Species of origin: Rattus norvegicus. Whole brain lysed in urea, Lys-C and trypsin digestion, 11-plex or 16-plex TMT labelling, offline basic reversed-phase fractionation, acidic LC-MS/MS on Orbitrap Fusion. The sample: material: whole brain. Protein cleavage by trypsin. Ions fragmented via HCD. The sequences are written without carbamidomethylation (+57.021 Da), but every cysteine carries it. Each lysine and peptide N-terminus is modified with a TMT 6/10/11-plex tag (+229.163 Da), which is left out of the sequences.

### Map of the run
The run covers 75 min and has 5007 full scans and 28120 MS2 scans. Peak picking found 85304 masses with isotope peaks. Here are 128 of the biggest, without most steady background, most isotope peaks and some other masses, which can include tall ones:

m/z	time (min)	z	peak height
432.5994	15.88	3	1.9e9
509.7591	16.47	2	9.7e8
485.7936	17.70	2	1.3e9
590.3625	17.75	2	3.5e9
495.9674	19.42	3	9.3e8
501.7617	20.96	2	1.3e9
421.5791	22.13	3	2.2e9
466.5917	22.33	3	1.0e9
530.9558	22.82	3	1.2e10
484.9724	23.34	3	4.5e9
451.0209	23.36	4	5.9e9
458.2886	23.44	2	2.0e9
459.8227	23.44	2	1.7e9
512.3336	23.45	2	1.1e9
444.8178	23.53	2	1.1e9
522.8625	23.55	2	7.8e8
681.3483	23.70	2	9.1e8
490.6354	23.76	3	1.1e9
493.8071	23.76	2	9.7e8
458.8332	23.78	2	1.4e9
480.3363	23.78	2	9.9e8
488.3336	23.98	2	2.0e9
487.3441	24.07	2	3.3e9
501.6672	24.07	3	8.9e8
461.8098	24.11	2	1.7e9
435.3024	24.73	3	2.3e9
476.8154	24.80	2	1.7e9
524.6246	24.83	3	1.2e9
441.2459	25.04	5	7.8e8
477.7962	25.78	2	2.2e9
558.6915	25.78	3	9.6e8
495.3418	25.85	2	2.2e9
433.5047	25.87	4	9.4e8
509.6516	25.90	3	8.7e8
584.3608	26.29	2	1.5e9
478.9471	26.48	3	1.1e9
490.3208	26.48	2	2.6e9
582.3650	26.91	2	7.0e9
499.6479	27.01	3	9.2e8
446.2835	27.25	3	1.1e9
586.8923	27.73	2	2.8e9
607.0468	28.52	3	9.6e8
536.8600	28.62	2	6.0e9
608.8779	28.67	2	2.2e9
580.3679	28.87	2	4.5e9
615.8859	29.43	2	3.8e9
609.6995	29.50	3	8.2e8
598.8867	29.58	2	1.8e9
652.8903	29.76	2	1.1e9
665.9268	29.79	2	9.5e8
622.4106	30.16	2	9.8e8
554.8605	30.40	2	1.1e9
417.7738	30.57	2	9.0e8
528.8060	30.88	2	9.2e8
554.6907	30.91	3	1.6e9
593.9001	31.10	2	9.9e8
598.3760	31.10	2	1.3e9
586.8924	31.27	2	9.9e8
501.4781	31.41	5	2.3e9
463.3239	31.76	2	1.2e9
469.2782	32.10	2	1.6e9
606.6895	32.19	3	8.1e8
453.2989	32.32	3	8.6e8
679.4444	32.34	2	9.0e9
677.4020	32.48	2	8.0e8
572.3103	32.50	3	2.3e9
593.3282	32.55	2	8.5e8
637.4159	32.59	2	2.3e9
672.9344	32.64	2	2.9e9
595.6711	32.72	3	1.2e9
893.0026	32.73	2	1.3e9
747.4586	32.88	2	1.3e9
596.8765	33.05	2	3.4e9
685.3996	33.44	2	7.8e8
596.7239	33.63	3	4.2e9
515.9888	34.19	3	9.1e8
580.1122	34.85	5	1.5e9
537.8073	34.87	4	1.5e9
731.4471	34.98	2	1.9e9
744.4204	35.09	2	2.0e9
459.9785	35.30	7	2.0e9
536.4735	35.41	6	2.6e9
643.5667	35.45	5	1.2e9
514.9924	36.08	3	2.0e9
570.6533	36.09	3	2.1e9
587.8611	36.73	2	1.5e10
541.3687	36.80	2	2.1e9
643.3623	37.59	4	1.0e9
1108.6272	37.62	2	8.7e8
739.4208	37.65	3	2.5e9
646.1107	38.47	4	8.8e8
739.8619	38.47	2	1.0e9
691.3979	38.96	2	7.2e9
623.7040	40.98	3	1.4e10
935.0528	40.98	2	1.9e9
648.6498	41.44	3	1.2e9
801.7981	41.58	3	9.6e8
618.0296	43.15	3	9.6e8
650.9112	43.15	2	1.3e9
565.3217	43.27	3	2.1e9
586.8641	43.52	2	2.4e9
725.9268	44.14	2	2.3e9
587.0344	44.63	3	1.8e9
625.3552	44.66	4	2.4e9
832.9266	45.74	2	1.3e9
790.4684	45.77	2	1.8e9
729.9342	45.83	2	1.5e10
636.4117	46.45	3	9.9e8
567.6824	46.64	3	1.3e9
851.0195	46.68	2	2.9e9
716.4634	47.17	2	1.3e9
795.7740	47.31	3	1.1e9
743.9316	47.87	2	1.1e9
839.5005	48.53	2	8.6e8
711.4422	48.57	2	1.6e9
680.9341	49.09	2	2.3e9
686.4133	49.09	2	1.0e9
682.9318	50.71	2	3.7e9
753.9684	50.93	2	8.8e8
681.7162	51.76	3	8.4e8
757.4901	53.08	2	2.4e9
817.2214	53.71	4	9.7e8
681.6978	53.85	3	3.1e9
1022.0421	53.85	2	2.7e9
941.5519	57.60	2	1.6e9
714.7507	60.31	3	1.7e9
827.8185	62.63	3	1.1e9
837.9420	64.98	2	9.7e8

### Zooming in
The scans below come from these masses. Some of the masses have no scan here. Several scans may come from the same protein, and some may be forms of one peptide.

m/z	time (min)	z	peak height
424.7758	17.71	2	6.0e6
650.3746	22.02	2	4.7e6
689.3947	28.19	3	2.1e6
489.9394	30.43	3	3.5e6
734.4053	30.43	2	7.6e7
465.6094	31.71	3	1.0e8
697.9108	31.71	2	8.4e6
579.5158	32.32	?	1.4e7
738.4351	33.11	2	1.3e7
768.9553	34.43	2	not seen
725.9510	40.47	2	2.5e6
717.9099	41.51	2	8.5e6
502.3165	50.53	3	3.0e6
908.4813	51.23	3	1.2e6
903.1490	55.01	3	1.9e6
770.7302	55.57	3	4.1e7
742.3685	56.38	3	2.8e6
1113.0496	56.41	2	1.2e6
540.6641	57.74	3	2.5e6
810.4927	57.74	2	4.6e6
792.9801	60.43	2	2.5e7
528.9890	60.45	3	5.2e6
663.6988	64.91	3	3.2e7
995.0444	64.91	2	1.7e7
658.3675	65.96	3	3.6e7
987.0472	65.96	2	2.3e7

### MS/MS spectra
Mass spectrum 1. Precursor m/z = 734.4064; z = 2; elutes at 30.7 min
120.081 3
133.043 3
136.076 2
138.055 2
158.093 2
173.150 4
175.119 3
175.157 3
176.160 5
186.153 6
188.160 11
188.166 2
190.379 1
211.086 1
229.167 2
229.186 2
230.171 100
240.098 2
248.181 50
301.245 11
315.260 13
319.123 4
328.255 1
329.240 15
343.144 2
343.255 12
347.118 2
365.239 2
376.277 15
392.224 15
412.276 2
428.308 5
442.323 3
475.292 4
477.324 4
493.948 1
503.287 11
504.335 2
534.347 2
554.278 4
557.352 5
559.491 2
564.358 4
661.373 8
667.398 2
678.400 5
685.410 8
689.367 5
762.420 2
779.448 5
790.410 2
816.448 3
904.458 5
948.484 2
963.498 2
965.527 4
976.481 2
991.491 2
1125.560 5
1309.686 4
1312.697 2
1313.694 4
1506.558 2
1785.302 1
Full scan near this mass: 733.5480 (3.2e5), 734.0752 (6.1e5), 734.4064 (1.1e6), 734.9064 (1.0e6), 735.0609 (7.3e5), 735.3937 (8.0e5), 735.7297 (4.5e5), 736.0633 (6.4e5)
Interpreted peaks: 376.277 -> y1, 477.324 -> y2, 564.358 -> y3, 678.400 -> y4, 779.448 -> y5, 965.527 -> y6, 1125.560 -> y7, 343.255 -> b1, 503.287 -> b2, 689.367 -> b3, 790.410 -> b4, 904.458 -> b5, 991.491 -> b6, 762.420 -> y5-NH3, 554.278 -> y7-H2O++, 315.260 -> a1, 475.292 -> a2, 661.373 -> a3, 963.498 -> a6, 133.043 -> C(cam) immonium, 230.171 -> tag ion
Ranked matches:
1. ICWTNSTK, 99%
From: Amine oxidase [flavin-containing] B (Maob, P19643)

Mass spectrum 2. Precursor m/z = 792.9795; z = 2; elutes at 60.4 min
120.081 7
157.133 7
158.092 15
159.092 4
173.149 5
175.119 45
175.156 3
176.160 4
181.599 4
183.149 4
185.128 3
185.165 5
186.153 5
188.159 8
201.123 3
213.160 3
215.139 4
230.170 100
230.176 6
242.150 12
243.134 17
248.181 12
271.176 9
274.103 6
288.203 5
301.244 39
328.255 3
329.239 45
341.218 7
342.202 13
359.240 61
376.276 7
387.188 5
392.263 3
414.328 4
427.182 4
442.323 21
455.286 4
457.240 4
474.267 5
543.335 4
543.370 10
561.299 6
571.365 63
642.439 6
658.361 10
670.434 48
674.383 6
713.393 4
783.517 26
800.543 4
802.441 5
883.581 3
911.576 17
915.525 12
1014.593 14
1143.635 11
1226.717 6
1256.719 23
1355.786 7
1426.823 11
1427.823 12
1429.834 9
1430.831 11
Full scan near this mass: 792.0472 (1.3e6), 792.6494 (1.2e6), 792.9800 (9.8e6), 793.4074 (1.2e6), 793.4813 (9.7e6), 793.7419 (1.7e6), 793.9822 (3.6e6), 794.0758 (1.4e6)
Interpreted peaks: 175.119 -> y1, 288.203 -> y2, 359.240 -> y3, 474.267 -> y4, 561.299 -> y5, 674.383 -> y6, 802.441 -> y7, 915.525 -> y8, 1014.593 -> y9, 1143.635 -> y10, 1256.719 -> y11, 329.239 -> b1, 442.323 -> b2, 571.365 -> b3, 670.434 -> b4, 783.517 -> b5, 911.576 -> b6, 1226.717 -> b9, 158.092 -> y1-NH3, 271.176 -> y2-NH3, 457.240 -> y4-NH3, 301.244 -> a1, 414.328 -> a2, 543.370 -> a3, 642.439 -> a4, 883.581 -> a6, 157.133 -> AL-CO internal, 185.128 -> AL internal, 185.165 -> VL-CO internal, 201.123 -> LS internal, 213.160 -> VL internal, 215.139 -> LE-CO internal, 242.150 -> LQ internal, 243.134 -> LE internal, 274.103 -> SDA internal, 341.218 -> VLQ internal, 342.202 -> LEV internal, 387.188 -> LSDA internal, 455.286 -> LEVL internal, 230.170 -> tag ion
Ranked matches:
1. VLEVLQLSDALR, 99%
From: Cysteine--tRNA ligase, cytoplasmic (Cars1, A6HYC6)

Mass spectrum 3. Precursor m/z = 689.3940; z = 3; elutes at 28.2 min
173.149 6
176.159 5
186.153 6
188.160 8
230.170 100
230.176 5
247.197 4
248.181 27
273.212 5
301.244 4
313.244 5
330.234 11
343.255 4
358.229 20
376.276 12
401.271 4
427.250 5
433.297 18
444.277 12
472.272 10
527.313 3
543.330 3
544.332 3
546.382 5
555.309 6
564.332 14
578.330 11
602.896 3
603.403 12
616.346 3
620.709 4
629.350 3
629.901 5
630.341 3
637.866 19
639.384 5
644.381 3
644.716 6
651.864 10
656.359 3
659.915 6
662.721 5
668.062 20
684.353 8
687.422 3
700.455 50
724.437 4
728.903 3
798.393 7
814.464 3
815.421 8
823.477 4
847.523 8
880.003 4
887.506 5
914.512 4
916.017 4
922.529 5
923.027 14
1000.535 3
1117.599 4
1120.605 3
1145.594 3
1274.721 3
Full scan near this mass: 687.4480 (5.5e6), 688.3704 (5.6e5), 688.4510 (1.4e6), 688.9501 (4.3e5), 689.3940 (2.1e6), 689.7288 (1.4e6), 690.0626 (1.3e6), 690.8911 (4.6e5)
Interpreted peaks: 376.276 -> y1, 433.297 -> y2, 546.382 -> y3, 603.403 -> y4, 700.455 -> y5, 847.523 -> y6, 602.896 -> y7++, 659.915 -> y8++, 724.437 -> y9++, 358.229 -> b1, 472.272 -> b2, 555.309 -> b3-CH4SO, 684.353 -> b4-CH4SO, 798.393 -> b5-CH4SO, 330.234 -> a1, 444.277 -> a2, 668.062 -> prec-CH4SO+++, 230.170 -> tag ion
Ranked matches:
1. QNM(+15.99)ENKFPGLGK, 99%
From: inositol-1,4-bisphosphate 1-phosphatase (Inpp1, A0ABK0LV86)

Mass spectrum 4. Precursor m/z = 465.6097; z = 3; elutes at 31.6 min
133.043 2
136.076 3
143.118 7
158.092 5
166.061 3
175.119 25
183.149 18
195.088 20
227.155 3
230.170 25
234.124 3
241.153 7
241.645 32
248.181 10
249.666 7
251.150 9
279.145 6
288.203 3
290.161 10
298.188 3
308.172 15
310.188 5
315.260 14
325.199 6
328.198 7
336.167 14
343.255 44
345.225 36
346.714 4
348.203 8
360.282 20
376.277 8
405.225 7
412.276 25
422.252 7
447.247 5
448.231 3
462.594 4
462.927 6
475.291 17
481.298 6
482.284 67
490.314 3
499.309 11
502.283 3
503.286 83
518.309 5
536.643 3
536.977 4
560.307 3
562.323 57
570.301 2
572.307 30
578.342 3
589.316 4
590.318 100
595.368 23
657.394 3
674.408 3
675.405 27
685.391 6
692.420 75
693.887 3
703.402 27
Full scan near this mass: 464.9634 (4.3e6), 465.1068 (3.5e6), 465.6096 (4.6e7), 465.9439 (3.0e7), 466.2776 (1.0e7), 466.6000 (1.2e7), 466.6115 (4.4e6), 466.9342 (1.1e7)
Interpreted peaks: 175.119 -> y1, 288.203 -> y2, 345.225 -> y3, 482.284 -> y4, 241.645 -> y4++, 595.368 -> y5, 298.188 -> y5++, 692.420 -> y6, 346.714 -> y6++, 343.255 -> b1, 503.286 -> b2, 590.318 -> b3, 703.402 -> b4, 158.092 -> y1-NH3, 328.198 -> y3-NH3, 578.342 -> y5-NH3, 572.307 -> b3-H2O, 685.391 -> b4-H2O, 315.260 -> a1, 475.291 -> a2, 562.323 -> a3, 675.405 -> a4, 195.088 -> HG internal, 251.150 -> IH internal, 308.172 -> IHG internal, 348.203 -> PIH internal, 405.225 -> PIHG internal, 518.309 -> PIHGI internal, 133.043 -> C(cam) immonium, 230.170 -> tag ion
Ranked matches:
1. LCSIPIHGIR, 99%
From: Inositol monophosphatase 1 (Impa1, P97697)

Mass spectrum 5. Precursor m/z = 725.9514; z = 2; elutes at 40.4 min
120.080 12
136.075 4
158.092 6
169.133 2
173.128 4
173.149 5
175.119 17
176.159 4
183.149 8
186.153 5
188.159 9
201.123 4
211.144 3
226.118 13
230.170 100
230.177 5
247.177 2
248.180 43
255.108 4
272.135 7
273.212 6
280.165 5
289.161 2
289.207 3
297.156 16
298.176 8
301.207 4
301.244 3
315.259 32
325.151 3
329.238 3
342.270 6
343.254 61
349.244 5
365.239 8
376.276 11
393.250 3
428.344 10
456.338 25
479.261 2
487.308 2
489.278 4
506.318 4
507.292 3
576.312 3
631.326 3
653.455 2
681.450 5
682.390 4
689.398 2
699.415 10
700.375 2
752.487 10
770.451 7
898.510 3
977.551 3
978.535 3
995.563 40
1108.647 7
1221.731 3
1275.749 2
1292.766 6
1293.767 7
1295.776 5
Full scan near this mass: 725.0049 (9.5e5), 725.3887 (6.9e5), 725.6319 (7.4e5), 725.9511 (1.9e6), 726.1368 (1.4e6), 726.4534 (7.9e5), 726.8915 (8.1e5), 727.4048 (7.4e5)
Interpreted peaks: 175.119 -> y1, 289.161 -> y2, 489.278 -> y4, 699.415 -> y6, 770.451 -> y7, 898.510 -> y8, 995.563 -> y9, 1108.647 -> y10, 343.254 -> b1, 456.338 -> b2, 681.450 -> b4, 752.487 -> b5, 158.092 -> y1-NH3, 272.135 -> y2-NH3, 682.390 -> y6-NH3, 977.551 -> y9-H2O, 978.535 -> y9-NH3, 315.259 -> a1, 428.344 -> a2, 653.455 -> a4, 173.128 -> IS-CO internal, 183.149 -> IP-CO internal, 201.123 -> IS internal, 211.144 -> IP internal, 226.118 -> PQ internal, 280.165 -> PIS-H2O internal, 297.156 -> PQA internal, 298.176 -> PIS internal, 507.292 -> PQAPI internal, 230.170 -> tag ion
Ranked matches:
1. LIPQAPISINR, 99%
From: 5-taurinomethyluridine-[tRNA] synthase subunit MTO1, mitochondrial (Mto1, A6I1J8)

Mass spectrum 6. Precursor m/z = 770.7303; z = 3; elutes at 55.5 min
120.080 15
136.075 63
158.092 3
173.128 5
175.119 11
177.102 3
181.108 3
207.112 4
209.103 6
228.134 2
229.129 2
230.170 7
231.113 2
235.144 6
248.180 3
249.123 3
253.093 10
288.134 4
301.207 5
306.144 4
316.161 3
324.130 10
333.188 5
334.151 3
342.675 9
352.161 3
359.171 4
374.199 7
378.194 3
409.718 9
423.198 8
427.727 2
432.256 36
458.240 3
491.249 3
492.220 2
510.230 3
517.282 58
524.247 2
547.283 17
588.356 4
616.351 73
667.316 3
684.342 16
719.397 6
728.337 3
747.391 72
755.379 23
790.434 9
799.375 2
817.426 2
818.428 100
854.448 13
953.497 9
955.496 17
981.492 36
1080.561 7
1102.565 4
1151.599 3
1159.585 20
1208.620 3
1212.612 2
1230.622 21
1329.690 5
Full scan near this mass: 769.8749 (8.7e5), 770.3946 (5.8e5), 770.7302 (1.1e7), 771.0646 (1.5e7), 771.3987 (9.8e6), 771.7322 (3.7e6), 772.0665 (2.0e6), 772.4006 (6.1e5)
Interpreted peaks: 175.119 -> y1, 333.188 -> y3, 432.256 -> y4, 547.283 -> y5, 684.342 -> y6, 342.675 -> y6++, 755.379 -> y7, 378.194 -> y7++, 854.448 -> y8, 427.727 -> y8++, 955.496 -> y9, 1102.565 -> y10, 1159.585 -> y11, 1230.622 -> y12, 1329.690 -> y13, 301.207 -> b1, 517.282 -> b3, 616.351 -> b4, 747.391 -> b5, 818.428 -> b6, 981.492 -> b7, 1080.561 -> b8, 1151.599 -> b9, 1208.620 -> b10, 158.092 -> y1-NH3, 229.129 -> y2-NH3, 316.161 -> y3-NH3, 667.316 -> y6-NH3, 1212.612 -> y12-H2O, 588.356 -> a4, 719.397 -> a5, 790.434 -> a6, 953.497 -> a7, 181.108 -> AH-CO internal, 209.103 -> AH internal, 228.134 -> VAG internal, 231.113 -> FT-H2O internal, 249.123 -> FT internal, 253.093 -> HD internal, 288.134 -> GFT-H2O internal, 306.144 -> GFT internal, 324.130 -> AHD internal, 352.161 -> HDV internal, 423.198 -> VAHD internal, 120.080 -> F immonium, 136.075 -> Y immonium, 230.170 -> tag ion
Ranked matches:
1. ATDVMAYVAGFTVAHDVSAR, 99%
From: Oxaloacetate tautomerase Fahd2a, mitochondrial (Fahd2a, B2RYW9)

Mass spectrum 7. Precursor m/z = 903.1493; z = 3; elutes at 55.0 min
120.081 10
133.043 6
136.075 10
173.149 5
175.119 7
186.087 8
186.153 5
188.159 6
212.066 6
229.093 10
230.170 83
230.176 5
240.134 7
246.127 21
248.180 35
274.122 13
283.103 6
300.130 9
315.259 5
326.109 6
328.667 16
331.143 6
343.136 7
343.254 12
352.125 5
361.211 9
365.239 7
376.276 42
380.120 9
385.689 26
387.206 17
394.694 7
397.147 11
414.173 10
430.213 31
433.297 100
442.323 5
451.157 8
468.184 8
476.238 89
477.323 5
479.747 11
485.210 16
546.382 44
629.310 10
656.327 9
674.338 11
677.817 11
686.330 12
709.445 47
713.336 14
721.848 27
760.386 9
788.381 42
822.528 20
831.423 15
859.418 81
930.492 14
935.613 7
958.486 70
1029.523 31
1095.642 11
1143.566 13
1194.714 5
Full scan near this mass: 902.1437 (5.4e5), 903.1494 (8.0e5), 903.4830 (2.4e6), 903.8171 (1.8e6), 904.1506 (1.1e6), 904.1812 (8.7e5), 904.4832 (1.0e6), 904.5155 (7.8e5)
Interpreted peaks: 376.276 -> y1, 433.297 -> y2, 546.382 -> y3, 709.445 -> y4, 822.528 -> y5, 935.613 -> y6, 1095.642 -> y7, 1194.714 -> y8, 361.211 -> b1, 476.238 -> b2, 674.338 -> b4, 788.381 -> b5, 859.418 -> b6, 958.486 -> b7, 1029.523 -> b8, 1143.566 -> b9, 656.327 -> b4-H2O, 760.386 -> a5, 831.423 -> a6, 930.492 -> a7, 186.087 -> NA internal, 229.093 -> NN internal, 246.127 -> CL-CO internal, 274.122 -> CL internal, 300.130 -> ANN internal, 331.143 -> AVC internal, 343.136 -> NNN internal, 387.206 -> CLL internal, 414.173 -> ANNN internal, 133.043 -> C(cam) immonium, 136.075 -> Y immonium, 230.170 -> tag ion
Ranked matches:
1. MDPTNAVANNNAAVCLLYLGK, 99%
From: Trafficking protein particle complex subunit 12 (Trappc12, D3ZE49)

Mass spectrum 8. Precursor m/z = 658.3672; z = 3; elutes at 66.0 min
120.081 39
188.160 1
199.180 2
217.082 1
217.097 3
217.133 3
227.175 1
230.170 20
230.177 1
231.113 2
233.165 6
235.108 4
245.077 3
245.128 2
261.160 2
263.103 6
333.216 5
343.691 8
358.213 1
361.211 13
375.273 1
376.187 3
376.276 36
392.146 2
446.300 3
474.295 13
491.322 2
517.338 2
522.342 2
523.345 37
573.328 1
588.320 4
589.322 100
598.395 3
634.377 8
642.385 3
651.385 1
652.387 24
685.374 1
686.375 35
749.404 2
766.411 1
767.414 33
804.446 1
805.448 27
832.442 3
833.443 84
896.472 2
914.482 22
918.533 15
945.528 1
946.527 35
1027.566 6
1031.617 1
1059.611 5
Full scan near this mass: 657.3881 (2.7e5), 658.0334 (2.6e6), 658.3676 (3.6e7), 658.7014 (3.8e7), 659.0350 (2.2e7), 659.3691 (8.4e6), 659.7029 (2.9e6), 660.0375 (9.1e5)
Interpreted peaks: 376.276 -> y1, 523.345 -> y2, 652.387 -> y3, 767.414 -> y4, 914.482 -> y5, 1027.566 -> y6, 361.211 -> b1, 474.295 -> b2, 589.322 -> b3, 686.375 -> b4, 833.443 -> b5, 946.527 -> b6, 1059.611 -> b7, 634.377 -> y3-H2O, 749.404 -> y4-H2O, 896.472 -> y5-H2O, 333.216 -> a1, 446.300 -> a2, 805.448 -> a5, 918.533 -> a6, 1031.617 -> a7, 199.180 -> LL-CO internal, 217.082 -> DE-CO internal, 217.133 -> PF-CO internal, 227.175 -> LL internal, 233.165 -> FL-CO internal, 235.108 -> FD-CO internal, 245.077 -> DE internal, 245.128 -> PF internal, 261.160 -> FL internal, 263.103 -> FD internal, 358.213 -> PFL internal, 376.187 -> LFD internal, 392.146 -> FDE internal, 120.081 -> F immonium, 230.170 -> tag ion
Ranked matches:
1. MLDPFLLFDEFK, 99%
From: Pirin (Pir, Q5M827)

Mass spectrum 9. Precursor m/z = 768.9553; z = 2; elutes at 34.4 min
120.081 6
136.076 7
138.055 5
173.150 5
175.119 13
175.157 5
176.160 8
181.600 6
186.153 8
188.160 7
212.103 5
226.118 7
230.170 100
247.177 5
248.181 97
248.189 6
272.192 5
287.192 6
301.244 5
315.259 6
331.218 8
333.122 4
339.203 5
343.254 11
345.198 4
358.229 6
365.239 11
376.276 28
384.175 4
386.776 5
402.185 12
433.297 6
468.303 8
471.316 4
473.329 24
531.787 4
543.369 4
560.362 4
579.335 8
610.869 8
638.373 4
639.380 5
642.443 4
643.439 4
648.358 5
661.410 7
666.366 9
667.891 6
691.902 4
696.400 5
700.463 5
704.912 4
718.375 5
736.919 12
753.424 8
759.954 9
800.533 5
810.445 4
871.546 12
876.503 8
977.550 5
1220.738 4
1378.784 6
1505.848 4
Interpreted peaks: 376.276 -> y1, 473.329 -> y2, 560.362 -> y3, 661.410 -> y4, 871.546 -> y6, 331.218 -> b1, 579.335 -> b3, 666.366 -> b4, 876.503 -> b6, 977.550 -> b7, 648.358 -> b4-H2O, 638.373 -> a4, 759.954 -> prec-H2O++, 120.081 -> F immonium, 230.170 -> tag ion
Ranked matches:
1. TFTSPLTSPK, 99%
From: PDZ domain-containing protein 2 (Pdzd2, Q9QZR8)

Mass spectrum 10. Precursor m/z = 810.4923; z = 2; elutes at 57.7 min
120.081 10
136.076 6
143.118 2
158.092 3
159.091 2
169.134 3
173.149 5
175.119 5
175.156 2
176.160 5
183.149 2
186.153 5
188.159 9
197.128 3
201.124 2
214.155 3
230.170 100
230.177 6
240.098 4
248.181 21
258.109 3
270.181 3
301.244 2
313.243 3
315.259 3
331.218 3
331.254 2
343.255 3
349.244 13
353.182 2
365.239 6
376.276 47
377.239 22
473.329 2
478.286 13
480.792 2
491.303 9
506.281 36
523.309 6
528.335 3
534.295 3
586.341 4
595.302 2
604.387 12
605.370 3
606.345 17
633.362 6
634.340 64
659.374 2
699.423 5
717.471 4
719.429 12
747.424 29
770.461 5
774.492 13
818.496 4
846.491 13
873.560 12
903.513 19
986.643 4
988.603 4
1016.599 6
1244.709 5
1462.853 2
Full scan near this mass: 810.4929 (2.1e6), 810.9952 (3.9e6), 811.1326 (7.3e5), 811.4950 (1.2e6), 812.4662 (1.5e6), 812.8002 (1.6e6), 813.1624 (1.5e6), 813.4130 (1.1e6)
Interpreted peaks: 376.276 -> y1, 491.303 -> y2, 604.387 -> y3, 717.471 -> y4, 774.492 -> y5, 873.560 -> y6, 986.643 -> y7, 377.239 -> b1, 506.281 -> b2, 634.340 -> b3, 747.424 -> b4, 846.491 -> b5, 903.513 -> b6, 1016.599 -> b7, 1244.709 -> b9, 349.244 -> a1, 478.286 -> a2, 606.345 -> a3, 719.429 -> a4, 818.496 -> a5, 988.603 -> a7, 240.098 -> EQ-H2O internal, 258.109 -> EQ internal, 270.181 -> IVG internal, 120.081 -> F immonium, 230.170 -> tag ion
Ranked matches:
1. FEQIVGILDK, 99%
From: Ephrin type-A receptor 7 (Epha7, P54759)

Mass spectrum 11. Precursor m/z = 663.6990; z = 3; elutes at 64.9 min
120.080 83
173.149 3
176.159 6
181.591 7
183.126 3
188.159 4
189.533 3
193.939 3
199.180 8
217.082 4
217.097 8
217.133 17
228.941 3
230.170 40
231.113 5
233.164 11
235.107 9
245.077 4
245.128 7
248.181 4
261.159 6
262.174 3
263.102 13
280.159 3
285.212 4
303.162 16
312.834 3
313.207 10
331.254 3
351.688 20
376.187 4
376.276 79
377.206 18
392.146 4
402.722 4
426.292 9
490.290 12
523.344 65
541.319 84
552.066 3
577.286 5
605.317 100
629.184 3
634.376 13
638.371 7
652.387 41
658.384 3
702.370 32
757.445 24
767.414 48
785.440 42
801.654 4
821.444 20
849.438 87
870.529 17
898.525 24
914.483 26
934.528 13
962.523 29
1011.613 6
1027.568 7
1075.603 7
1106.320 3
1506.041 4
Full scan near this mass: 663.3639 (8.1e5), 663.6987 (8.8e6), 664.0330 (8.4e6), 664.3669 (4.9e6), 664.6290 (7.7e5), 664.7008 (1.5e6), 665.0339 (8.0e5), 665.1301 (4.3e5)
Against scan 8, this peptide measures about 16.00 Da heavier. Recurring here: that scan's y1, y2, y3, y4, y5 and y6. Shifted by that mass: scan 8's b1 to 377.206, b2 to 490.290, b3 to 605.317, b4 to 702.370, b5 to 849.438.
Interpreted peaks: 376.276 -> y1, 523.344 -> y2, 262.174 -> y2++, 652.387 -> y3, 767.414 -> y4, 914.483 -> y5, 1027.568 -> y6, 377.206 -> b1, 490.290 -> b2, 605.317 -> b3, 702.370 -> b4, 849.438 -> b5, 962.523 -> b6, 1075.603 -> b7, 634.376 -> y3-H2O, 426.292 -> b2-CH4SO, 541.319 -> b3-CH4SO, 638.371 -> b4-CH4SO, 785.440 -> b5-CH4SO, 898.525 -> b6-CH4SO, 1011.613 -> b7-CH4SO, 821.444 -> a5, 934.528 -> a6, 217.082 -> DE-CO internal, 217.133 -> PF-CO internal, 233.164 -> FL-CO internal, 235.107 -> FD-CO internal, 245.077 -> DE internal, 245.128 -> PF internal, 261.159 -> FL internal, 263.102 -> FD internal, 376.187 -> LFD internal, 392.146 -> FDE internal, 120.080 -> F immonium, 230.170 -> tag ion
Ranked matches:
1. M(+15.99)LDPFLLFDEFK, 99%
From: Pirin (Pir, Q5M827)

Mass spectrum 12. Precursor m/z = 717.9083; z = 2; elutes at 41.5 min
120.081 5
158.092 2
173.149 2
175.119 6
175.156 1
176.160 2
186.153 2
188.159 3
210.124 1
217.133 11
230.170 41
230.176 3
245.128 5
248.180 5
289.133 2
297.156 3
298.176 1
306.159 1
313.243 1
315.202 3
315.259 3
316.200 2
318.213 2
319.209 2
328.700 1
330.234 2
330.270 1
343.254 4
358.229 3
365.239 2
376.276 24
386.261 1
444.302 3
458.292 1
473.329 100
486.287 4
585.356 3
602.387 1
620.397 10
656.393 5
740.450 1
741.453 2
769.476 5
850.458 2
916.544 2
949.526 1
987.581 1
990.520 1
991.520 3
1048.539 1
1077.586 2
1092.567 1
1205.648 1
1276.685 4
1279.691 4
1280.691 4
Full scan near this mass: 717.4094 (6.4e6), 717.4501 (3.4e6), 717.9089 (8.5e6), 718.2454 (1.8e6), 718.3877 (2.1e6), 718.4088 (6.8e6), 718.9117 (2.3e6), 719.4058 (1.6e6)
Interpreted peaks: 175.119 -> y1, 306.159 -> y2, 850.458 -> y8, 949.526 -> y9, 1077.586 -> y10, 358.229 -> b1, 486.287 -> b2, 585.356 -> b3, 656.393 -> b4, 769.476 -> b5, 916.544 -> b6, 987.581 -> b7, 158.092 -> y1-NH3, 289.133 -> y2-NH3, 330.234 -> a1, 458.292 -> a2, 120.081 -> F immonium, 230.170 -> tag ion
Ranked matches:
1. QQVALFAAAMR, 99%
From: Acetoacetyl-CoA synthetase (Aacs, Q9JMI1)

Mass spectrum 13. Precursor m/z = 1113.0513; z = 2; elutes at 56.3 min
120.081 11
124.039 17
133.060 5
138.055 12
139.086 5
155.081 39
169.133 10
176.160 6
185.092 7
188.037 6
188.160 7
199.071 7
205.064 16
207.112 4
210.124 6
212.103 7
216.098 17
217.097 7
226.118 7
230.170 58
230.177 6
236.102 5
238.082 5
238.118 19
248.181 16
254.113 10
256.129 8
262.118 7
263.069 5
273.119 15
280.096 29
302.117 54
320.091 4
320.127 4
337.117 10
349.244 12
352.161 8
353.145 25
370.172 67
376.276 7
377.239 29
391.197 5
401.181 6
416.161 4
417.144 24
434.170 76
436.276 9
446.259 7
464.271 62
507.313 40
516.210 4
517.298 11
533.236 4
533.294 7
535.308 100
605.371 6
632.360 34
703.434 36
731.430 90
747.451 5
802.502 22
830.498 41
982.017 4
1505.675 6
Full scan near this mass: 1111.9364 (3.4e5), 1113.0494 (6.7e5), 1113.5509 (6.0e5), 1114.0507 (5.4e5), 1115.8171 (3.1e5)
Interpreted peaks: 133.060 -> y1, 280.096 -> y2, 337.117 -> y3, 434.170 -> y4, 377.239 -> b1, 464.271 -> b2, 535.308 -> b3, 632.360 -> b4, 731.430 -> b5, 830.498 -> b6, 216.098 -> y2-CH4SO, 263.069 -> y2-NH3, 273.119 -> y3-CH4SO, 320.091 -> y3-NH3, 370.172 -> y4-CH4SO, 416.161 -> y4-H2O, 417.144 -> y4-NH3, 446.259 -> b2-H2O, 517.298 -> b3-H2O, 349.244 -> a1, 436.276 -> a2, 507.313 -> a3, 703.434 -> a5, 802.502 -> a6, 155.081 -> GP internal, 185.092 -> PS internal, 205.064 -> GM(+15.99) internal, 212.103 -> GGP internal, 226.118 -> GPA internal, 238.118 -> SAP-H2O internal, 256.129 -> SAP internal, 262.118 -> FN internal, 302.117 -> PGM(+15.99) internal, 533.236 -> PSSFN internal, 120.081 -> F immonium, 230.170 -> tag ion
Ranked matches:
1. FSAPVVPSSFNFGGPAPGM(+15.99)N, 99%
From: Importin 7 (Predicted), isoform CRA_c (Ipo7, A6I801)

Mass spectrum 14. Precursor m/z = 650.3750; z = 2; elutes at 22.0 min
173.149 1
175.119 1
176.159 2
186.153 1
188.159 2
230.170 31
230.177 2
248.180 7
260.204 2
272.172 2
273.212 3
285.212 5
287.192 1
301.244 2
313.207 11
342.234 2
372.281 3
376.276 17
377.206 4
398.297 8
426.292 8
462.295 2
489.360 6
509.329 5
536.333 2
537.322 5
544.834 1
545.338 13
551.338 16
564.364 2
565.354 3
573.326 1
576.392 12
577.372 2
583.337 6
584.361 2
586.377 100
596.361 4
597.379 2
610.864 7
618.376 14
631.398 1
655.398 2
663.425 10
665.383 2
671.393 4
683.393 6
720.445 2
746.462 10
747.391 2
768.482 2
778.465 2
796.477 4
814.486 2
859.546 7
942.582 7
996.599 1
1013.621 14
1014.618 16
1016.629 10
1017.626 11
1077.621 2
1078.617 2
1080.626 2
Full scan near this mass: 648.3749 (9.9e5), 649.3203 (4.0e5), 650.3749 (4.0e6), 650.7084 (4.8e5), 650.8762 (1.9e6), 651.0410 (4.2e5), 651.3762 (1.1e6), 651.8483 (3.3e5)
Interpreted peaks: 376.276 -> y1, 489.360 -> y2, 576.392 -> y3, 663.425 -> y4, 377.206 -> b1, 746.462 -> y5-CH4SO, 859.546 -> y6-CH4SO, 426.292 -> b2-CH4SO, 573.326 -> b3-CH4SO, 747.391 -> b5-CH4SO, 462.295 -> a2, 618.376 -> prec-CH4SO++, 230.170 -> tag ion
Ranked matches:
1. M(+15.99)LM(+15.99)SSIK, 90%
From: Inositol monophosphatase 1 (Impa1, P97697)

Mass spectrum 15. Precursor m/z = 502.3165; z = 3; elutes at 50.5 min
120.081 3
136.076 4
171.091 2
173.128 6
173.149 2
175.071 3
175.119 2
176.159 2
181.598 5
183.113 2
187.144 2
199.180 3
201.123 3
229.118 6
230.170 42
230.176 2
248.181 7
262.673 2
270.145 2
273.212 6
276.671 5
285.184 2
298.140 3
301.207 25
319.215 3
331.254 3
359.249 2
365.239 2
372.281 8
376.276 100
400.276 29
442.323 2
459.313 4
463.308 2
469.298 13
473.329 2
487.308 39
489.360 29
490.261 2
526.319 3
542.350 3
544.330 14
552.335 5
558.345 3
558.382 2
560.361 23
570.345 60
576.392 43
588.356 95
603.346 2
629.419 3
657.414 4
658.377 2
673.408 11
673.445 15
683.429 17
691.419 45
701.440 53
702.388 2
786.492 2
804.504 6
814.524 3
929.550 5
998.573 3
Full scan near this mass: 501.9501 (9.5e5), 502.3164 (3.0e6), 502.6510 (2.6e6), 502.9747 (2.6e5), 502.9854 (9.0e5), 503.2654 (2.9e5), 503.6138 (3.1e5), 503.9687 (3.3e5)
Interpreted peaks: 376.276 -> y1, 489.360 -> y2, 576.392 -> y3, 691.419 -> y4, 804.504 -> y5, 301.207 -> b1, 400.276 -> b2, 487.308 -> b3, 588.356 -> b4, 701.440 -> b5, 814.524 -> b6, 929.550 -> b7, 359.249 -> y1-NH3, 558.382 -> y3-H2O, 673.408 -> y4-H2O, 786.492 -> y5-H2O, 544.330 -> y8-H2O++, 469.298 -> b3-H2O, 570.345 -> b4-H2O, 683.429 -> b5-H2O, 998.573 -> b8-H2O, 273.212 -> a1, 372.281 -> a2, 459.313 -> a3, 560.361 -> a4, 673.445 -> a5, 173.128 -> SL-CO internal, 183.113 -> SL-H2O internal, 201.123 -> SL internal, 229.118 -> ID internal, 230.170 -> tag ion
Ranked matches:
1. AVSTLIDSLK, 99%
From: Protein MON2 homolog (Mon2, D3ZCG3)

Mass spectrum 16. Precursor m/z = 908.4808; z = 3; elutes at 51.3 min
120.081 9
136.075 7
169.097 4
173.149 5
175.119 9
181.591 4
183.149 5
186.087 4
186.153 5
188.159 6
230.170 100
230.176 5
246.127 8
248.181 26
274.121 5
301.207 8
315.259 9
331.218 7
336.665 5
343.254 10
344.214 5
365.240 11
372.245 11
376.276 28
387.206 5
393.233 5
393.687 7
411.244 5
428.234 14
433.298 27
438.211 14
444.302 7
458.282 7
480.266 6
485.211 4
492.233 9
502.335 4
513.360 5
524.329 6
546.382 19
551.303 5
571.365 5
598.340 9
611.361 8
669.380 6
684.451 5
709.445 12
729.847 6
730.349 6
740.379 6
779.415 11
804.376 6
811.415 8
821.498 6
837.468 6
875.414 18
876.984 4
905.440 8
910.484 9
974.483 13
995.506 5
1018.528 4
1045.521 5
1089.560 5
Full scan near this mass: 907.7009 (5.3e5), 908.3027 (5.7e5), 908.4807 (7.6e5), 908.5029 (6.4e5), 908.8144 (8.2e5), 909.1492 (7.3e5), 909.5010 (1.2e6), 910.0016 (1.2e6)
Compared with scan 7, the neutral mass is about 15.99 Da heavier. Shared peaks include that scan's y1, y2, y3 and y4. Shifted by that mass: that scan's b2 to 492.233, b5 to 804.376, b6 to 875.414, b7 to 974.483, b8 to 1045.521.
Interpreted peaks: 376.276 -> y1, 433.298 -> y2, 546.382 -> y3, 709.445 -> y4, 492.233 -> b2, 804.376 -> b5, 875.414 -> b6, 974.483 -> b7, 1045.521 -> b8, 428.234 -> b2-CH4SO, 740.379 -> b5-CH4SO, 811.415 -> b6-CH4SO, 910.484 -> b7-CH4SO, 387.206 -> CLL internal, 136.075 -> Y immonium, 230.170 -> tag ion
Ranked matches:
1. M(+15.99)DPTNAVANNNAAVCLLYLGK, 90%
From: Trafficking protein particle complex subunit 12 (Trappc12, D3ZE49)

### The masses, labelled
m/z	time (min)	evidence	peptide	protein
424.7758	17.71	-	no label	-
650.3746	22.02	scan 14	M(+15.99)LM(+15.99)SSIK	Impa1
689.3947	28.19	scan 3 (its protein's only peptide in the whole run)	QNM(+15.99)ENKFPGLGK	Inpp1 (rests on one peptide)
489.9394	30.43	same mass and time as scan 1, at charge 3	ICWTNSTK	Maob
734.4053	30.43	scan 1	ICWTNSTK	Maob
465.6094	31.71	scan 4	LCSIPIHGIR	Impa1
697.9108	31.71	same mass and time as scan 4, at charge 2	LCSIPIHGIR	Impa1
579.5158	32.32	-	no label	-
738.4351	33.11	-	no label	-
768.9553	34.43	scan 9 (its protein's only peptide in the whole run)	TFTSPLTSPK	Pdzd2 (rests on one peptide)
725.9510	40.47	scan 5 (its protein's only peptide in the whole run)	LIPQAPISINR	Mto1 (rests on one peptide)
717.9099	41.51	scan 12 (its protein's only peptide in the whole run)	QQVALFAAAMR	Aacs (rests on one peptide)
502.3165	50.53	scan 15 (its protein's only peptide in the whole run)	AVSTLIDSLK	Mon2 (rests on one peptide)
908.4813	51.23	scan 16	M(+15.99)DPTNAVANNNAAVCLLYLGK	Trappc12
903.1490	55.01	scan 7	MDPTNAVANNNAAVCLLYLGK	Trappc12
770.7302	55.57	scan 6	ATDVMAYVAGFTVAHDVSAR	Fahd2a
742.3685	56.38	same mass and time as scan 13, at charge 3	FSAPVVPSSFNFGGPAPGM(+15.99)N	Ipo7
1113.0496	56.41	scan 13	FSAPVVPSSFNFGGPAPGM(+15.99)N	Ipo7
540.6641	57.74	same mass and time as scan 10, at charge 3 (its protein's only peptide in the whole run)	FEQIVGILDK	Epha7 (rests on one peptide)
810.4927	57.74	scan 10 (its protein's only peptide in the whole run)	FEQIVGILDK	Epha7 (rests on one peptide)
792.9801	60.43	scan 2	VLEVLQLSDALR	Cars1
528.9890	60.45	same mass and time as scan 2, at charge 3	VLEVLQLSDALR	Cars1
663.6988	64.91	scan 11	M(+15.99)LDPFLLFDEFK	Pir
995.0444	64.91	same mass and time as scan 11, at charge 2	M(+15.99)LDPFLLFDEFK	Pir
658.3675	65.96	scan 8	MLDPFLLFDEFK	Pir
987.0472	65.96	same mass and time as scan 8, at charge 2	MLDPFLLFDEFK	Pir

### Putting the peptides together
- Scans 4 and 14: 2 peptides of Inositol monophosphatase 1 (Impa1, P97697). These scans cover residues 53-59 and 182-191 of its 277 residues.